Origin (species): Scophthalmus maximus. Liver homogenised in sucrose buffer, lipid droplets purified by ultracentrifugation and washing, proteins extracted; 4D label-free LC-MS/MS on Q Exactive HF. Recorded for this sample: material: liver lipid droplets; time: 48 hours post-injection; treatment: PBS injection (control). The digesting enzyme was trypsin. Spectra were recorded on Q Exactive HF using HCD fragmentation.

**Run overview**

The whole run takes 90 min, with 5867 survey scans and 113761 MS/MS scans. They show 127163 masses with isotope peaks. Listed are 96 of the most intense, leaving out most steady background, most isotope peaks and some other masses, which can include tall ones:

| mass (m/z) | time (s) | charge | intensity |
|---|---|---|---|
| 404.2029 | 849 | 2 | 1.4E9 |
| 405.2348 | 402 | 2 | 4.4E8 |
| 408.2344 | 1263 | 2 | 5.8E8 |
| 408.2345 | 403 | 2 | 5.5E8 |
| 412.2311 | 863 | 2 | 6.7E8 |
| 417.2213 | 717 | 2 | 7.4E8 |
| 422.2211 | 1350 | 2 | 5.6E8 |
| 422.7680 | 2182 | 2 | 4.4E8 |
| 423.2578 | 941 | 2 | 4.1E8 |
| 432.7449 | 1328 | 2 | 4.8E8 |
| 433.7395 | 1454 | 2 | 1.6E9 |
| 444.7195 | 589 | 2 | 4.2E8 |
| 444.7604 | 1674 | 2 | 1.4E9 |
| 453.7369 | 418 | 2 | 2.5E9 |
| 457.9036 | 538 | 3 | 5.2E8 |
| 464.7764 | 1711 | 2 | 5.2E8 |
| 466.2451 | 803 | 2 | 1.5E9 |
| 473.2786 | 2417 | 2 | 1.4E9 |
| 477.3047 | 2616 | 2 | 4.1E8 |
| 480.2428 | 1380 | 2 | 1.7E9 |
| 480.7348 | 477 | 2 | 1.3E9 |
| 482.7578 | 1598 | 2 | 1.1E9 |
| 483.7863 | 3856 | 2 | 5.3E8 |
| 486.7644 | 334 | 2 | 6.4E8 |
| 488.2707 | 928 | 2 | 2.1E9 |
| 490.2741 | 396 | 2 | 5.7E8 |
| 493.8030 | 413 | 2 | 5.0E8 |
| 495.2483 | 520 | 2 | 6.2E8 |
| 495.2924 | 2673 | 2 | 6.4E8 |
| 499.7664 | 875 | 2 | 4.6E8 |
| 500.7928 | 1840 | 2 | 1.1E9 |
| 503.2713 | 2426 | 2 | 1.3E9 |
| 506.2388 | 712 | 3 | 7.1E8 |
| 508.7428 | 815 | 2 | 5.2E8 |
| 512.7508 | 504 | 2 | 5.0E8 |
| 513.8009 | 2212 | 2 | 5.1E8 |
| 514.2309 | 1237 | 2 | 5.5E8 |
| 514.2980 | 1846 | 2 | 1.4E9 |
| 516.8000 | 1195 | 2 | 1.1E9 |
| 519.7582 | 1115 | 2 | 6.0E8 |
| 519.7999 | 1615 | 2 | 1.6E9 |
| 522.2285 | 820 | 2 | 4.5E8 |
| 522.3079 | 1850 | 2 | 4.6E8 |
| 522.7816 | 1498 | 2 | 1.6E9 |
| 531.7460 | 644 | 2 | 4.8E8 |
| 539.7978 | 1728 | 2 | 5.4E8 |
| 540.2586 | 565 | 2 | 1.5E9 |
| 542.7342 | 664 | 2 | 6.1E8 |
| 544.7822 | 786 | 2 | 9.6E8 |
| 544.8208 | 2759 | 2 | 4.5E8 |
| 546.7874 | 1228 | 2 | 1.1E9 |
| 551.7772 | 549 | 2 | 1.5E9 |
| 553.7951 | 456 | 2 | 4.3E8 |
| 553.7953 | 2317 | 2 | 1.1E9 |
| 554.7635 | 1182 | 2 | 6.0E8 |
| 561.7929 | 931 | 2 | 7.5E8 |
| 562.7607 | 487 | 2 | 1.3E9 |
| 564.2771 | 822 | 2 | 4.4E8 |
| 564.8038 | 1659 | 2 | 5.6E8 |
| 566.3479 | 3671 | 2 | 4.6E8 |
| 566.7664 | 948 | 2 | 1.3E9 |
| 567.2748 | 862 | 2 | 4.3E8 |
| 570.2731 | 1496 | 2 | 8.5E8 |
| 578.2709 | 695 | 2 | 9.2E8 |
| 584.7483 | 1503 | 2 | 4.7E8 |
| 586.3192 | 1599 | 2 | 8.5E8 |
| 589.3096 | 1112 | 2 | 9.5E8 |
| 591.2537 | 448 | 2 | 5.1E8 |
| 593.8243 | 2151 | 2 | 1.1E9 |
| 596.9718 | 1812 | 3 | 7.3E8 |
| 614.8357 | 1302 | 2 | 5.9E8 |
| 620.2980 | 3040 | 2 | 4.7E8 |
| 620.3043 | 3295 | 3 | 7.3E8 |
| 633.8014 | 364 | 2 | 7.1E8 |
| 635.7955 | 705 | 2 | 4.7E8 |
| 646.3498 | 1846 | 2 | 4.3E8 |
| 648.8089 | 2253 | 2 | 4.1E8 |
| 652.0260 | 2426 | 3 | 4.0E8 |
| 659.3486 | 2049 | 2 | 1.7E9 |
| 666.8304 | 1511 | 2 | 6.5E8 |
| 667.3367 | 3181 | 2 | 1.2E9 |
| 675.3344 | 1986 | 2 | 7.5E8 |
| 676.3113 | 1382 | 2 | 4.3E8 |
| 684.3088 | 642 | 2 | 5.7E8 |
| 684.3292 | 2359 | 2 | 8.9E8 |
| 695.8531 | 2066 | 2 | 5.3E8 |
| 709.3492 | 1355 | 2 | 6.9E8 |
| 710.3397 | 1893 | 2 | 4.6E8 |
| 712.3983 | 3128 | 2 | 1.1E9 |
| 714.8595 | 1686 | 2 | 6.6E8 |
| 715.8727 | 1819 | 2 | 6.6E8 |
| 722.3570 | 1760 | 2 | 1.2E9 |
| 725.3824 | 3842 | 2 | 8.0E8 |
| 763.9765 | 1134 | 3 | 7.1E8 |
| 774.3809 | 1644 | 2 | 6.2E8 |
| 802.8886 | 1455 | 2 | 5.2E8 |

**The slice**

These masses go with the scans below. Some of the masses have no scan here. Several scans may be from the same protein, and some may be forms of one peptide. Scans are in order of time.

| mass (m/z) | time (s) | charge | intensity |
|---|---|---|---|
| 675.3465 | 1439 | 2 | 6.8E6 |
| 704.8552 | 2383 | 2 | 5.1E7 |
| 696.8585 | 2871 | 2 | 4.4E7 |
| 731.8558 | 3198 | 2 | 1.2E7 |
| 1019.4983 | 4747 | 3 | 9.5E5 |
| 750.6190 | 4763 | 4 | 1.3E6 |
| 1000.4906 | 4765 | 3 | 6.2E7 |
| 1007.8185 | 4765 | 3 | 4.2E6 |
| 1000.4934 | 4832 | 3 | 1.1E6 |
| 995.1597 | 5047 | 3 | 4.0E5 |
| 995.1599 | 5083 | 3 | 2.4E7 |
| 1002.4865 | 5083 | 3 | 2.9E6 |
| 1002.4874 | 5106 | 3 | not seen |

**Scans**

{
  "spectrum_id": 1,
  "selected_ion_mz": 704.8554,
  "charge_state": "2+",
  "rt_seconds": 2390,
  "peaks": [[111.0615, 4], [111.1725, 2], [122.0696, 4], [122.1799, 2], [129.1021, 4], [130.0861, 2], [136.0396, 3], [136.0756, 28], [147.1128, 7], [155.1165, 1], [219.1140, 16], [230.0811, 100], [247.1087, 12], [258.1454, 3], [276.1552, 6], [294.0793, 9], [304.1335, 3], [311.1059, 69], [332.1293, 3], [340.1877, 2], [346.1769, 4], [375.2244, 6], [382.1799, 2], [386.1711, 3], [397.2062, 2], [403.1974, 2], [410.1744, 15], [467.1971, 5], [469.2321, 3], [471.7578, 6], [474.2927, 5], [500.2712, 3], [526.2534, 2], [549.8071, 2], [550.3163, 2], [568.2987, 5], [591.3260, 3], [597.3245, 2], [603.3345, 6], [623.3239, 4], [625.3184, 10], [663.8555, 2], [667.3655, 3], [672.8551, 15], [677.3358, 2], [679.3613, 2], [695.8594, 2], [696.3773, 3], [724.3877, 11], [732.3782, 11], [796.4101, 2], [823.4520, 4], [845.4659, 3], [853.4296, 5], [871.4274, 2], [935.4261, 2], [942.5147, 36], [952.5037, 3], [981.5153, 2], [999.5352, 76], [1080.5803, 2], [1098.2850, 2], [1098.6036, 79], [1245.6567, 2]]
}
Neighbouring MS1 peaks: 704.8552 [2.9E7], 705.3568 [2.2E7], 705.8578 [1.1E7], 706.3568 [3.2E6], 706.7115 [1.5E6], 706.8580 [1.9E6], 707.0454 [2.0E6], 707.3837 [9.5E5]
Matched peaks: 147.1128 is y1, 276.1552 is y2, 375.2244 is y3, 474.2927 is y4, 603.3345 is y5, 732.3782 is y6, 845.4659 is y7, 942.5147 is y8, 471.7578 is y8++, 999.5352 is y9, 500.2712 is y9++, 1098.6036 is y10, 549.8071 is y10++, 623.3239 is y11++, 311.1059 is b2, 410.1744 is b3, 467.1971 is b4, 677.3358 is b6, 935.4261 is b8, 129.1021 is y1-H2O, 130.0861 is y1-NH3, 258.1454 is y2-H2O, 591.3260 is y11-CH4SO++, 247.1087 is b2-CH4SO, 346.1769 is b3-CH4SO, 403.1974 is b4-CH4SO, 382.1799 is a3, 672.8551 is prec-CH4SO++, 304.1335 is internal M[Oxidation]VG, 340.1877 is internal PIE, 397.2062 is internal GPIE, 469.2321 is internal PIEE, 568.2987 is internal PIEEV, 667.3655 is internal PIEEVV, 136.0756 is immonium Y
Ranked matches:
  YM[Oxidation]VGPIEEVVEK, probability 0.99
Source protein: ATP synthase subunit beta (atp5f1b, A0A8D3C1A9)

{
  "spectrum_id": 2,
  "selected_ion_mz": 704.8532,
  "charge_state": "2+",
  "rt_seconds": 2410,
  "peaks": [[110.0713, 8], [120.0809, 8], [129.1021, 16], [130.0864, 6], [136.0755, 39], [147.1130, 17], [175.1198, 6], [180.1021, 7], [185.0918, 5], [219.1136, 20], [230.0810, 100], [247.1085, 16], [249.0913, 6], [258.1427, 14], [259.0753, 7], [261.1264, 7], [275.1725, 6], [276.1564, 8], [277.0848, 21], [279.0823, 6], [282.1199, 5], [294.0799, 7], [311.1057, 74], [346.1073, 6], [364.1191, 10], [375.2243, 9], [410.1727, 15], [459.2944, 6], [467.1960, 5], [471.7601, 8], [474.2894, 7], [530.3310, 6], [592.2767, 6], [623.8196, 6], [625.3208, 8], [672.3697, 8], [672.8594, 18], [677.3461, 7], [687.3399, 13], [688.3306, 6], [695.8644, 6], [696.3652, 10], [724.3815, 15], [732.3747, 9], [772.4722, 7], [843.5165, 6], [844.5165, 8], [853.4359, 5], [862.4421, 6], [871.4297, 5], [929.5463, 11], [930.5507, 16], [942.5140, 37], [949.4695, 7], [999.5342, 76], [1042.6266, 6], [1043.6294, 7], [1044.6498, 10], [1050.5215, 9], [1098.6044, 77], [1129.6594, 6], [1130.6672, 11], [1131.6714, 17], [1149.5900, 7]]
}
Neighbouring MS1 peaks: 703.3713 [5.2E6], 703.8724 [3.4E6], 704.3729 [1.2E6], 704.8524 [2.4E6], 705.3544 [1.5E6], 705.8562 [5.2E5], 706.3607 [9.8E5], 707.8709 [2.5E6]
Same precursor as scan 1 and at about the same time. The peaks in common include scan 1's y2, y3, y4, y6, y8, y8++, y9 and y10.
Matched peaks: 147.1130 is y1, 276.1564 is y2, 375.2243 is y3, 474.2894 is y4, 732.3747 is y6, 942.5140 is y8, 471.7601 is y8++, 999.5342 is y9, 1098.6044 is y10, 311.1057 is b2, 410.1727 is b3, 467.1960 is b4, 129.1021 is y1-H2O, 130.0864 is y1-NH3, 258.1427 is y2-H2O, 247.1085 is b2-CH4SO, 672.8594 is prec-CH4SO++, 136.0755 is immonium Y
Ranked matches:
  YM[Oxidation]VGPIEEVVEK, probability 0.99
Source protein: ATP synthase subunit beta (atp5f1b, A0A8D3C1A9)

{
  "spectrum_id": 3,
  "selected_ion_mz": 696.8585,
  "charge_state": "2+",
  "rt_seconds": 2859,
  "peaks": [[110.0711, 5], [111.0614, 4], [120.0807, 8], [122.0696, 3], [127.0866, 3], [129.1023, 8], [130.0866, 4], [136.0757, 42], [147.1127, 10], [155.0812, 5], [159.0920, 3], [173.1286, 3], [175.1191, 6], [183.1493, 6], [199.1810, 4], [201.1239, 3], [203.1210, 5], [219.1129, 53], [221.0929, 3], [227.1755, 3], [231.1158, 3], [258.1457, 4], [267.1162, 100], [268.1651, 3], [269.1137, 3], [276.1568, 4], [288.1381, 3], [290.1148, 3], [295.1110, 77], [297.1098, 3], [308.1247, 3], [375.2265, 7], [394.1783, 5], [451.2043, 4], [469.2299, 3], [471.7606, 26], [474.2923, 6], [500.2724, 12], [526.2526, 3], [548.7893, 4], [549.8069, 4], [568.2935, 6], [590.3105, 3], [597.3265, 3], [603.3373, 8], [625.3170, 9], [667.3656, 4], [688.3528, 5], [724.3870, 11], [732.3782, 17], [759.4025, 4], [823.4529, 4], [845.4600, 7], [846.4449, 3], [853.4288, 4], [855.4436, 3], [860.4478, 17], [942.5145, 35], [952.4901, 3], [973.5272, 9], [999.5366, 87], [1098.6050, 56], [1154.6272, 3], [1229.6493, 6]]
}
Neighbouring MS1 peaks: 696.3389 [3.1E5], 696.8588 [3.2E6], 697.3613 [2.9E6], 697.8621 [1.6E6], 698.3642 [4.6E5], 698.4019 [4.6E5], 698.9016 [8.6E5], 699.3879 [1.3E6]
Compared with scan 2, the neutral mass is about 15.99 Da lighter. The peaks in common include that scan's y2, y3, y4, y6, y8, y8++, y9 and y10. Moved by the same mass: scan 2's b2 to 295.1110, b3 to 394.1783, b4 to 451.2043.
Matched peaks: 147.1127 is y1, 276.1568 is y2, 375.2265 is y3, 474.2923 is y4, 603.3373 is y5, 732.3782 is y6, 845.4600 is y7, 942.5145 is y8, 471.7606 is y8++, 999.5366 is y9, 500.2724 is y9++, 1098.6050 is y10, 549.8069 is y10++, 1229.6493 is y11, 295.1110 is b2, 394.1783 is b3, 451.2043 is b4, 129.1023 is y1-H2O, 130.0866 is y1-NH3, 258.1457 is y2-H2O, 267.1162 is a2, 127.0866 is internal GP-CO, 155.0812 is internal GP, 203.1210 is internal MV-CO, 231.1158 is internal MV, 268.1651 is internal GPI, 288.1381 is internal MVG, 469.2299 is internal PIEE, 667.3656 is internal PIEEVV, 136.0757 is immonium Y
Ranked matches:
  YMVGPIEEVVEK, probability 0.99
Source protein: ATP synthase subunit beta (atp5f1b, A0A8D3C1A9)

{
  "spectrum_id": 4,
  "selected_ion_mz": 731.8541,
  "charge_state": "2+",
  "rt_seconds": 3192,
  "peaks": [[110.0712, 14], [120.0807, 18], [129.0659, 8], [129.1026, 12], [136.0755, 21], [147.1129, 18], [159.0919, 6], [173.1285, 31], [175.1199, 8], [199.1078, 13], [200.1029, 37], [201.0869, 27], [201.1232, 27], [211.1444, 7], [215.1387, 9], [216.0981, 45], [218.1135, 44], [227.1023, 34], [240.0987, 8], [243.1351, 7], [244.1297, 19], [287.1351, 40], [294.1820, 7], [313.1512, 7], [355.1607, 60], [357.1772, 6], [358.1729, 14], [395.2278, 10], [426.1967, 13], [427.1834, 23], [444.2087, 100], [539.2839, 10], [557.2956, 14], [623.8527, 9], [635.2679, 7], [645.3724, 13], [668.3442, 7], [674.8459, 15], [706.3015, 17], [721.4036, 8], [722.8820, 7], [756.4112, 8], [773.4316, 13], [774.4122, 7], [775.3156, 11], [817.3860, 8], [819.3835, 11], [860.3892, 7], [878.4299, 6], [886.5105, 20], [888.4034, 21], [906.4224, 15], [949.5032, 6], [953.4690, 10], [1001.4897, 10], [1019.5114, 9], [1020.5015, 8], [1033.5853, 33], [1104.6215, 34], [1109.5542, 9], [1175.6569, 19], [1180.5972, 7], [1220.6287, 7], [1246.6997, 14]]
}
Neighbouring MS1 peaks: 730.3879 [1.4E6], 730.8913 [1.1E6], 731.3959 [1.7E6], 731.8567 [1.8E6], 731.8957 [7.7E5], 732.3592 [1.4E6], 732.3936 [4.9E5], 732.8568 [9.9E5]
Matched peaks: 218.1135 is y2, 444.2087 is y4, 201.1232 is b2, 557.2956 is b6, 906.4224 is b9, 1019.5114 is b10, 200.1029 is y2-H2O, 201.0869 is y2-NH3, 426.1967 is y4-H2O, 427.1834 is y4-NH3, 539.2839 is b6-H2O, 888.4034 is b9-H2O, 1001.4897 is b10-H2O, 173.1285 is a2, 878.4299 is a9, 355.1607 is internal PEQ, 357.1772 is internal LGGE, 136.0755 is immonium Y
Ranked matches:
  SILGGEYDALPEQA, probability 0.85
Source protein: ATP synthase subunit beta (atp5f1b, A0A8D3C1A9)

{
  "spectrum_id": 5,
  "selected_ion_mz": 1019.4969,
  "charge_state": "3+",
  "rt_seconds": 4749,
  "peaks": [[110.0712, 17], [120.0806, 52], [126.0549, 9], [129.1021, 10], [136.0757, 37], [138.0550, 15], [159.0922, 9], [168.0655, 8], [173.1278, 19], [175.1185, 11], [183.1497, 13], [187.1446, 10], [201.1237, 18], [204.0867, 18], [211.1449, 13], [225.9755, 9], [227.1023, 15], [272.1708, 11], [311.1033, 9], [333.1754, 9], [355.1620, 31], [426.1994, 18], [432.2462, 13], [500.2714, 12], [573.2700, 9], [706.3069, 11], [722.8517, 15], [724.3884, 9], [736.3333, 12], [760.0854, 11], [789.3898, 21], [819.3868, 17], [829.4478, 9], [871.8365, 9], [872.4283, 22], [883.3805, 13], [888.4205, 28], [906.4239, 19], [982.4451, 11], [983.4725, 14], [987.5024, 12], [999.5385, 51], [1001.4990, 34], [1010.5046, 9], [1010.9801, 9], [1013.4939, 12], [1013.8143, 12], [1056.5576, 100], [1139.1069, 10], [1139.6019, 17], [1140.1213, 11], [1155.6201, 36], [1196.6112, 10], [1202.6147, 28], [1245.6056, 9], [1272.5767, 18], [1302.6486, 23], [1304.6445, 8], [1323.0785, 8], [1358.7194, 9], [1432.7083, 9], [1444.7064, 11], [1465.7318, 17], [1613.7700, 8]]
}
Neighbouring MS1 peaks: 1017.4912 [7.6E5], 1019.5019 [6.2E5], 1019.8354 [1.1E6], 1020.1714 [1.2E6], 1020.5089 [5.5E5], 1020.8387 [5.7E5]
Matched peaks: 333.1754 is y2, 432.2462 is y3, 789.3898 is y6, 999.5385 is y8, 500.2714 is y8++, 1056.5576 is y9, 1155.6201 is y10, 1302.6486 is y11, 1465.7318 is y12, 201.1237 is b2, 906.4239 is b9, 1245.6056 is b12, 1444.7064 is b14, 129.1021 is y1-H2O, 1010.5046 is y17-H2O++, 1010.9801 is y17-NH3++, 888.4205 is b9-H2O, 1001.4990 is b10-H2O, 173.1278 is a2, 1013.4939 is prec-H2O+++, 1013.8143 is prec-NH3+++, 183.1497 is internal LP-CO, 211.1449 is internal LP, 227.1023 is internal PE, 355.1620 is internal PEQ, 426.1994 is internal PEQA, 573.2700 is internal PEQAF, 736.3333 is internal PEQAFY, 120.0806 is immonium F, 136.0757 is immonium Y
Ranked matches:
  SILGGEYDALPEQAFYM[Oxidation]VGPIEEVVE[Carbamidomethyl]K, probability 0.40
Source protein: ATP synthase subunit beta (atp5f1b, A0A8D3C1A9), if the peptide is right

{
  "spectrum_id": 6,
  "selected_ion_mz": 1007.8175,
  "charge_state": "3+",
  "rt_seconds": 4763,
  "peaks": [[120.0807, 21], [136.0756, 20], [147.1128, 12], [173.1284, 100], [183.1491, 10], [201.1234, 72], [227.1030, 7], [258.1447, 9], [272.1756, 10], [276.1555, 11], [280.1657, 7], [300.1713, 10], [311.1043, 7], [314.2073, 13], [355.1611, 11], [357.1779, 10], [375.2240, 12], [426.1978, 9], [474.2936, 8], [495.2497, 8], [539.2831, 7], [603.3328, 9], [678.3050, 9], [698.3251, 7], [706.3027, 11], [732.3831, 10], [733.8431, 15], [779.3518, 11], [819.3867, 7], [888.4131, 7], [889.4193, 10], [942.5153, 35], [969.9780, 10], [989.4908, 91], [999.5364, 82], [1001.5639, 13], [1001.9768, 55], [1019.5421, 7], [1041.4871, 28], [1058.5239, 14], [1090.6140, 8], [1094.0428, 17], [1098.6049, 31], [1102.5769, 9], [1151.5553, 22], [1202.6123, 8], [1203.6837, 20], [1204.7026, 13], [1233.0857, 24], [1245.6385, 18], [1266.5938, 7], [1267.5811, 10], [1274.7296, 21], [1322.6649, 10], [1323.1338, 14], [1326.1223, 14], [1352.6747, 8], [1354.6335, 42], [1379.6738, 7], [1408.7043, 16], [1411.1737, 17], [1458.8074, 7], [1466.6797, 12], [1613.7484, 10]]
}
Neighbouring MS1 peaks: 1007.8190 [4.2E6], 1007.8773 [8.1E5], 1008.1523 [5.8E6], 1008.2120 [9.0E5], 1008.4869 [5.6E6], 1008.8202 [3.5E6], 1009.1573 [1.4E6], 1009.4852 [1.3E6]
Compared with scan 1, this peptide measures about 1612.73 Da heavier. The peaks in common include scan 1's y2, y3, y4, y5, y6, y8, y9 and y10.
Matched peaks: 147.1128 is y1, 276.1555 is y2, 375.2240 is y3, 474.2936 is y4, 603.3328 is y5, 732.3831 is y6, 942.5153 is y8, 999.5364 is y9, 1098.6049 is y10, 1245.6385 is y11, 1408.7043 is y12, 1001.9768 is y17++, 1058.5239 is y18++, 1094.0428 is y19++, 1151.5553 is y20++, 1233.0857 is y21++, 1326.1223 is y23++, 1354.6335 is y24++, 1411.1737 is y25++, 201.1234 is b2, 314.2073 is b3, 1267.5811 is b12, 1466.6797 is b14, 1613.7484 is b15, 258.1447 is y2-H2O, 969.9780 is y17-CH4SO++, 539.2831 is b6-H2O, 888.4131 is b9-H2O, 173.1284 is a2, 311.1043 is internal YM[Oxidation], 357.1779 is internal LGGE, 120.0807 is immonium F, 136.0756 is immonium Y
Ranked matches:
  SILGGEYDALPEQAFYM[Oxidation]VGPIEEVVEK plus a sodium ion in place of a proton (+21.982 Da), site not determined, probability 0.90
Source protein: ATP synthase subunit beta (atp5f1b, A0A8D3C1A9)

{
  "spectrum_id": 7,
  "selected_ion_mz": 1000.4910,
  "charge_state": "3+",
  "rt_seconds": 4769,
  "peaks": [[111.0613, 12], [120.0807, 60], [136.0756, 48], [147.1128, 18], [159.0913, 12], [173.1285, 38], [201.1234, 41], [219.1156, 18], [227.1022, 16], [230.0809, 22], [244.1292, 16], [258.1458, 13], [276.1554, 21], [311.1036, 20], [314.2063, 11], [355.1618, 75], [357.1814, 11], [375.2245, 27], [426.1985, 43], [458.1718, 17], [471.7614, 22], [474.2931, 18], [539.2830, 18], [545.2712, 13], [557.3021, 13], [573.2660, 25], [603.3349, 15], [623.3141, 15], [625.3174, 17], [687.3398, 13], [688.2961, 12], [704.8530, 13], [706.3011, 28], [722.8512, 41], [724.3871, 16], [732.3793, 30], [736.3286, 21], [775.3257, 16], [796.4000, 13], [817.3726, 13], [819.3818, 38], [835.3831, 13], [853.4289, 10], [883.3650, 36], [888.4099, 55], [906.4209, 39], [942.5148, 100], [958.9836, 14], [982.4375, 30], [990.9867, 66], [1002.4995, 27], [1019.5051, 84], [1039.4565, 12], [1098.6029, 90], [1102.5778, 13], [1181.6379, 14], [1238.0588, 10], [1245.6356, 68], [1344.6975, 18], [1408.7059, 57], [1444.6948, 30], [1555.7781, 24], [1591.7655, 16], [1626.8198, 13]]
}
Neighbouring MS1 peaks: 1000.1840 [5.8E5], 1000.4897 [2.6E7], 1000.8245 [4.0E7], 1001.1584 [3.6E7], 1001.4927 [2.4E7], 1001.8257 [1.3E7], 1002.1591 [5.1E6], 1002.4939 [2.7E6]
Against scan 6, the neutral mass is about 21.98 Da lighter. Recurring here: that scan's y3, y4, y5, y6, y8, y10, y11 and y12. Moved by the same mass, divided by the ion's charge: that scan's b14 to 1444.6948, b15 to 1591.7655, y17++ to 990.9867.
Matched peaks: 147.1128 is y1, 276.1554 is y2, 375.2245 is y3, 474.2931 is y4, 603.3349 is y5, 732.3793 is y6, 942.5148 is y8, 471.7614 is y8++, 1098.6029 is y10, 1245.6356 is y11, 1408.7059 is y12, 704.8530 is y12++, 1555.7781 is y13, 1626.8198 is y14, 990.9867 is y17++, 201.1234 is b2, 314.2063 is b3, 835.3831 is b8, 906.4209 is b9, 1019.5051 is b10, 1444.6948 is b14, 1591.7655 is b15, 258.1458 is y2-H2O, 1181.6379 is y11-CH4SO, 1344.6975 is y12-CH4SO, 958.9836 is y17-CH4SO++, 539.2830 is b6-H2O, 817.3726 is b8-H2O, 888.4099 is b9-H2O, 173.1285 is a2, 227.1022 is internal PE, 311.1036 is internal YM[Oxidation], 355.1618 is internal PEQ, 426.1985 is internal PEQA, 458.1718 is internal FYM[Oxidation], 573.2660 is internal PEQAF, 736.3286 is internal PEQAFY, 120.0807 is immonium F, 136.0756 is immonium Y
Ranked matches:
  SILGGEYDALPEQAFYM[Oxidation]VGPIEEVVEK, probability 0.98
Source protein: ATP synthase subunit beta (atp5f1b, A0A8D3C1A9)

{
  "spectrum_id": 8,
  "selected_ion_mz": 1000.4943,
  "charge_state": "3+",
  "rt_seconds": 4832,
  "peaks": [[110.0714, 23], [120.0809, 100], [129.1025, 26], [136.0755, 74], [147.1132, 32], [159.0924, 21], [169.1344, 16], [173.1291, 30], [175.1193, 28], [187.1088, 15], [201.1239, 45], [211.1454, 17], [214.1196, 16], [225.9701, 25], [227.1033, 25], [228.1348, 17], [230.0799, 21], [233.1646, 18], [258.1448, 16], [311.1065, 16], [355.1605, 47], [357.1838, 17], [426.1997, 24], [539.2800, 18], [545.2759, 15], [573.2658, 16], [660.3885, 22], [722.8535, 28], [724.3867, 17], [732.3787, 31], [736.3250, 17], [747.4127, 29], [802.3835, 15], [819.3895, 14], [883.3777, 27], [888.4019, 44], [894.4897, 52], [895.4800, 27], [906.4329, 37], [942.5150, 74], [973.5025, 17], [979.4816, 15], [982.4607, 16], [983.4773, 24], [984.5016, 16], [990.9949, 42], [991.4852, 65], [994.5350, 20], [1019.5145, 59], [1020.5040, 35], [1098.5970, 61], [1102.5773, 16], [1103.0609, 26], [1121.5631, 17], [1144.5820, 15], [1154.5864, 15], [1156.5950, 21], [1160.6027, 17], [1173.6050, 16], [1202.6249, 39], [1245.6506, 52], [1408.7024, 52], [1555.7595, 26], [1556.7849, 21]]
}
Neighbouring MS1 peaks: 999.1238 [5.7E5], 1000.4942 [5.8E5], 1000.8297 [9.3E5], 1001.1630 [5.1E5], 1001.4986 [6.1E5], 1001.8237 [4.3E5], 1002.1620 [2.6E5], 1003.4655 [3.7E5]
The same precursor as scan 7. Recurring here: that scan's y1, y6, y8, y10, y11, y12, y13 and y17++.
Matched peaks: 147.1132 is y1, 732.3787 is y6, 942.5150 is y8, 1098.5970 is y10, 1245.6506 is y11, 1408.7024 is y12, 1555.7595 is y13, 990.9949 is y17++, 201.1239 is b2, 906.4329 is b9, 1019.5145 is b10, 129.1025 is y1-H2O, 258.1448 is y2-H2O, 982.4607 is y17-NH3++, 539.2800 is b6-H2O, 888.4019 is b9-H2O, 173.1291 is a2, 211.1454 is internal LP, 227.1033 is internal PE, 228.1348 is internal LGG, 311.1065 is internal YM[Oxidation], 355.1605 is internal PEQ, 426.1997 is internal PEQA, 573.2658 is internal PEQAF, 120.0809 is immonium F, 136.0755 is immonium Y
Ranked matches:
  SILGGEYDALPEQAFYM[Oxidation]VGPIEEVVEK, probability 0.90
Source protein: ATP synthase subunit beta (atp5f1b, A0A8D3C1A9)

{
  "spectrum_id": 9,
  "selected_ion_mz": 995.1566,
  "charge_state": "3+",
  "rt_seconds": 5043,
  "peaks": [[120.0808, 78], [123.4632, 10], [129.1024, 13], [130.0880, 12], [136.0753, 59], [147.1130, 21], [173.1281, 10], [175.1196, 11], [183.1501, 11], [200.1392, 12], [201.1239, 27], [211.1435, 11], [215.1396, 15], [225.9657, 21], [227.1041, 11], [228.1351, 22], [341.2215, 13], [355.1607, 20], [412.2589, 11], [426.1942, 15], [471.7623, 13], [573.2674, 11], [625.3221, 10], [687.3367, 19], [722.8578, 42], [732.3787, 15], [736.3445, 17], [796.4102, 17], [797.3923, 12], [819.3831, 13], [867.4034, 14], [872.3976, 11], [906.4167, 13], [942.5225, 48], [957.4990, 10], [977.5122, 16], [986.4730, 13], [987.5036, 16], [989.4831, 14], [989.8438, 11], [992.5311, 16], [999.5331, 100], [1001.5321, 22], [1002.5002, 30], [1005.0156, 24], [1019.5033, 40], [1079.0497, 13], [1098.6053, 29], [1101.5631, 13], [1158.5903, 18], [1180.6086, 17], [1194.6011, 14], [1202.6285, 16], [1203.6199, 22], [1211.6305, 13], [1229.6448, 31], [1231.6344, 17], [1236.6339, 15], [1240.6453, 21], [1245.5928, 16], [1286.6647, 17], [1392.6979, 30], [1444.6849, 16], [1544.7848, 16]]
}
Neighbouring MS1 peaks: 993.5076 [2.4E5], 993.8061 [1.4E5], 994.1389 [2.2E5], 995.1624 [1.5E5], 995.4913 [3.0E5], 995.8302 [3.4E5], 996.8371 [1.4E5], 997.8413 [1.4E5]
Against scan 7, this peptide measures about 16.00 Da lighter. Recurring here: scan 7's b9, b10, b14, y1, y6, y8, y8++ and y10. Moved by the same mass: that scan's y11 to 1229.6448, y12 to 1392.6979.
Matched peaks: 147.1130 is y1, 732.3787 is y6, 942.5225 is y8, 471.7623 is y8++, 999.5331 is y9, 1098.6053 is y10, 1229.6448 is y11, 1392.6979 is y12, 201.1239 is b2, 906.4167 is b9, 1019.5033 is b10, 1245.5928 is b12, 1444.6849 is b14, 129.1024 is y1-H2O, 130.0880 is y1-NH3, 1211.6305 is y11-H2O, 797.3923 is y14-NH3++, 173.1281 is a2, 989.4831 is prec-NH3+++, 183.1501 is internal LP-CO, 211.1435 is internal LP, 227.1041 is internal PE, 228.1351 is internal LGG, 355.1607 is internal PEQ, 573.2674 is internal PEQAF, 120.0808 is immonium F, 136.0753 is immonium Y
Ranked matches:
  SILGGEYDALPEQAFYMVGPIEEVVEK, probability 0.90
Source protein: ATP synthase subunit beta (atp5f1b, A0A8D3C1A9)

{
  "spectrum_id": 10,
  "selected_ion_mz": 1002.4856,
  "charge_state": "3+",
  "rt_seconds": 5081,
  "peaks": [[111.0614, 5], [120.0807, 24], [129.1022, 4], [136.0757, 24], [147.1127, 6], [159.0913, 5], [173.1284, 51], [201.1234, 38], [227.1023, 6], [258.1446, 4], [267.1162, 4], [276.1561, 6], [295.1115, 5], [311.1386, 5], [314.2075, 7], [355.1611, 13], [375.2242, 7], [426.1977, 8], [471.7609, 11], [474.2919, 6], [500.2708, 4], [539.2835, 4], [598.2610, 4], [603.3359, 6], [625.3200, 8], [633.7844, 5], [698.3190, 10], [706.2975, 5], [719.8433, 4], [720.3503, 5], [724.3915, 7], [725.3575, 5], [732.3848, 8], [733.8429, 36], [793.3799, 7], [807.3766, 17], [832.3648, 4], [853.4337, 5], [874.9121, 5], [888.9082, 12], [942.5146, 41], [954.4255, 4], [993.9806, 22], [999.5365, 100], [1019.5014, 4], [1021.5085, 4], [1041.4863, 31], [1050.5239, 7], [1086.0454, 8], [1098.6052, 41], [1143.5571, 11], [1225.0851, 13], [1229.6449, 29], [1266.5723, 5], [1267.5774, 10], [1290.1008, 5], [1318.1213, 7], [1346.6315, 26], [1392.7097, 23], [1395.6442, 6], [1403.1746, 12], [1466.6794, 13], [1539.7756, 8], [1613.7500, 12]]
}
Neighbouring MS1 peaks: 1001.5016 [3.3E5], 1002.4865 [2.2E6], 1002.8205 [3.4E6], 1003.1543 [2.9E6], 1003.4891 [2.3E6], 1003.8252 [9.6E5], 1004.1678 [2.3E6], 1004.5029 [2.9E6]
Against scan 6, the neutral mass is about 16.00 Da lighter. The peaks in common include that scan's y2, y3, y4, y5, y6, y8, y9 and y10. Shifted by that mass, divided by the ion's charge: that scan's y11 to 1229.6449, y12 to 1392.7097, y17++ to 993.9806, y18++ to 1050.5239, y19++ to 1086.0454.
Matched peaks: 147.1127 is y1, 276.1561 is y2, 375.2242 is y3, 474.2919 is y4, 603.3359 is y5, 732.3848 is y6, 942.5146 is y8, 471.7609 is y8++, 999.5365 is y9, 500.2708 is y9++, 1098.6052 is y10, 1229.6449 is y11, 1392.7097 is y12, 1539.7756 is y13, 993.9806 is y17++, 1050.5239 is y18++, 1086.0454 is y19++, 1143.5571 is y20++, 1225.0851 is y21++, 1318.1213 is y23++, 1346.6315 is y24++, 1403.1746 is y25++, 201.1234 is b2, 314.2075 is b3, 720.3503 is b7, 1019.5014 is b10, 1267.5774 is b12, 1395.6442 is b13, 1466.6794 is b14, 1613.7500 is b15, 129.1022 is y1-H2O, 258.1446 is y2-H2O, 539.2835 is b6-H2O, 173.1284 is a2, 267.1162 is internal YM-CO, 295.1115 is internal YM, 311.1386 is internal FY, 120.0807 is immonium F, 136.0757 is immonium Y
Ranked matches:
  SILGGEYDALPEQAFYMVGPIEEVVEK with a sodium ion in place of a proton (+21.982 Da) (unlocalised), probability 0.90
Source protein: ATP synthase subunit beta (atp5f1b, A0A8D3C1A9)

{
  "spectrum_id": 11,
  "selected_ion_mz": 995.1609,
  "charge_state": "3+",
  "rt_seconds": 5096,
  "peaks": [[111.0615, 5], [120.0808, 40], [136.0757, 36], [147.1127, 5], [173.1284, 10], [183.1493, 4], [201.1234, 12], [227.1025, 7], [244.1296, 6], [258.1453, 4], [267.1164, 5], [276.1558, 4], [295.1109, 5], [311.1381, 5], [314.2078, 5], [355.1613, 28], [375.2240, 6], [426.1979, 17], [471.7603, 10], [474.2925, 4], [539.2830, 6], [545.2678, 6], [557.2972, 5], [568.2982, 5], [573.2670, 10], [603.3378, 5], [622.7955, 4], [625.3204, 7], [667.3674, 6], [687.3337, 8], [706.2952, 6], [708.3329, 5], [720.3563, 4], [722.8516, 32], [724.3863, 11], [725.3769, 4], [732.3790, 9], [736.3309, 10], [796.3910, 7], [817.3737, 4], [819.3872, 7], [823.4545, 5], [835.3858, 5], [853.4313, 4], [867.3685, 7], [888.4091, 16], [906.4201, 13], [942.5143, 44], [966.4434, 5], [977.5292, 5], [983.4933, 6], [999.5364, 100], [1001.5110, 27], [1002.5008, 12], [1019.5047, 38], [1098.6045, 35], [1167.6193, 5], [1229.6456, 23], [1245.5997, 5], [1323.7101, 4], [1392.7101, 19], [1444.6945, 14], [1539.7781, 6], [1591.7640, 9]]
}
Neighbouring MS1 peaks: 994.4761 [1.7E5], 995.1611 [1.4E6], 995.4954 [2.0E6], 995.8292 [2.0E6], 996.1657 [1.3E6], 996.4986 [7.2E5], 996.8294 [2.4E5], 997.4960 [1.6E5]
The same precursor as scan 9. The peaks in common include that scan's y1, y6, y8, y8++, y9, y10, y11 and y12.
Matched peaks: 147.1127 is y1, 276.1558 is y2, 375.2240 is y3, 474.2925 is y4, 603.3378 is y5, 732.3790 is y6, 942.5143 is y8, 471.7603 is y8++, 999.5364 is y9, 1098.6045 is y10, 1229.6456 is y11, 1392.7101 is y12, 1539.7781 is y13, 201.1234 is b2, 314.2078 is b3, 557.2972 is b6, 720.3563 is b7, 835.3858 is b8, 906.4201 is b9, 1019.5047 is b10, 1245.5997 is b12, 1444.6945 is b14, 1591.7640 is b15, 258.1453 is y2-H2O, 539.2830 is b6-H2O, 817.3737 is b8-H2O, 888.4091 is b9-H2O, 173.1284 is a2, 227.1025 is internal PE, 267.1164 is internal YM-CO, 295.1109 is internal YM, 311.1381 is internal FY, 355.1613 is internal PEQ, 426.1979 is internal PEQA, 568.2982 is internal PIEEV, 573.2670 is internal PEQAF, 667.3674 is internal PIEEVV, 736.3309 is internal PEQAFY, 120.0808 is immonium F, 136.0757 is immonium Y
Ranked matches:
  SILGGEYDALPEQAFYMVGPIEEVVEK, probability 0.99
Source protein: ATP synthase subunit beta (atp5f1b, A0A8D3C1A9)

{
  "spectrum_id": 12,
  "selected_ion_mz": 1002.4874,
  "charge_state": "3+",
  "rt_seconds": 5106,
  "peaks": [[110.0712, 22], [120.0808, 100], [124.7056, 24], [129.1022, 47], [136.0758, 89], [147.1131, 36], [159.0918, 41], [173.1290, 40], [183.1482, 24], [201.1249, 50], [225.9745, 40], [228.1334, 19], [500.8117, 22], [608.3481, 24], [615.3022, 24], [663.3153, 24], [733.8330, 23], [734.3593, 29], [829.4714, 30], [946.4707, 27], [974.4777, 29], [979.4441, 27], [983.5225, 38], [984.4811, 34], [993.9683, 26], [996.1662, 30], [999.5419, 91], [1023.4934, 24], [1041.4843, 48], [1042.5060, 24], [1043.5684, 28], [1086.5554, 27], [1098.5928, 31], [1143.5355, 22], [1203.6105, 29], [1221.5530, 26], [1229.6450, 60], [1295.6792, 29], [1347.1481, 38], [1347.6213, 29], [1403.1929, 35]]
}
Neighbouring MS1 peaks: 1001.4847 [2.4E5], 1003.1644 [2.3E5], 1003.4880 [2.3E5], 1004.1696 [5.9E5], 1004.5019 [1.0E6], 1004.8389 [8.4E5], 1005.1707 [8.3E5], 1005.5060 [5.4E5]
Matched peaks: 147.1131 is y1, 999.5419 is y9, 1098.5928 is y10, 1229.6450 is y11, 993.9683 is y17++, 1143.5355 is y20++, 1403.1929 is y25++, 201.1249 is b2, 129.1022 is y1-H2O, 173.1290 is a2, 228.1334 is internal LGG, 120.0808 is immonium F, 136.0758 is immonium Y
Ranked matches:
  SILGGEYDALPEQAFYMVGPIEEVVEK with a sodium ion in place of a proton (+21.982 Da); the site is not settled, probability 0.40
Source protein: ATP synthase subunit beta (atp5f1b, A0A8D3C1A9), if the peptide is right

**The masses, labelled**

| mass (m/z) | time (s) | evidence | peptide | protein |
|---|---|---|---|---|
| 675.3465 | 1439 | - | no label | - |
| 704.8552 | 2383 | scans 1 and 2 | YM[Oxidation]VGPIEEVVEK | atp5f1b |
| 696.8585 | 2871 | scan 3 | YMVGPIEEVVEK | atp5f1b |
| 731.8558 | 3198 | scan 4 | SILGGEYDALPEQA | atp5f1b |
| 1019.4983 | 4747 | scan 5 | SILGGEYDALPEQAFYM[Oxidation]VGPIEEVVE[Carbamidomethyl]K (only a guess) | atp5f1b, if the peptide is right |
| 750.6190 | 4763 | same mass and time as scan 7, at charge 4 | SILGGEYDALPEQAFYM[Oxidation]VGPIEEVVEK | atp5f1b |
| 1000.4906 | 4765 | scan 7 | SILGGEYDALPEQAFYM[Oxidation]VGPIEEVVEK | atp5f1b |
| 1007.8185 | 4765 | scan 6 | SILGGEYDALPEQAFYM[Oxidation]VGPIEEVVEK, carrying a sodium ion in place of a proton (+21.982 Da) at an undetermined site | atp5f1b |
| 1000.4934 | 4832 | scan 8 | SILGGEYDALPEQAFYM[Oxidation]VGPIEEVVEK | atp5f1b |
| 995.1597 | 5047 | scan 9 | SILGGEYDALPEQAFYMVGPIEEVVEK | atp5f1b |
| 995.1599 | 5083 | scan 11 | SILGGEYDALPEQAFYMVGPIEEVVEK | atp5f1b |
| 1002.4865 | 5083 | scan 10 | SILGGEYDALPEQAFYMVGPIEEVVEK, carrying a sodium ion in place of a proton (+21.982 Da) at an undetermined site | atp5f1b |
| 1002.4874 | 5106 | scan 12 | SILGGEYDALPEQAFYMVGPIEEVVEK with a sodium ion in place of a proton (+21.982 Da) (unlocalised) (only a guess) | atp5f1b, if the peptide is right |

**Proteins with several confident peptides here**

- Scans 1, 2, 3, 4, 6, 7, 8, 9, 10 and 11: 3 peptides of ATP synthase subunit beta (atp5f1b, A0A8D3C1A9). These scans cover residues 527-553 of its 562 residues. Scans 5 and 12 may belong here too.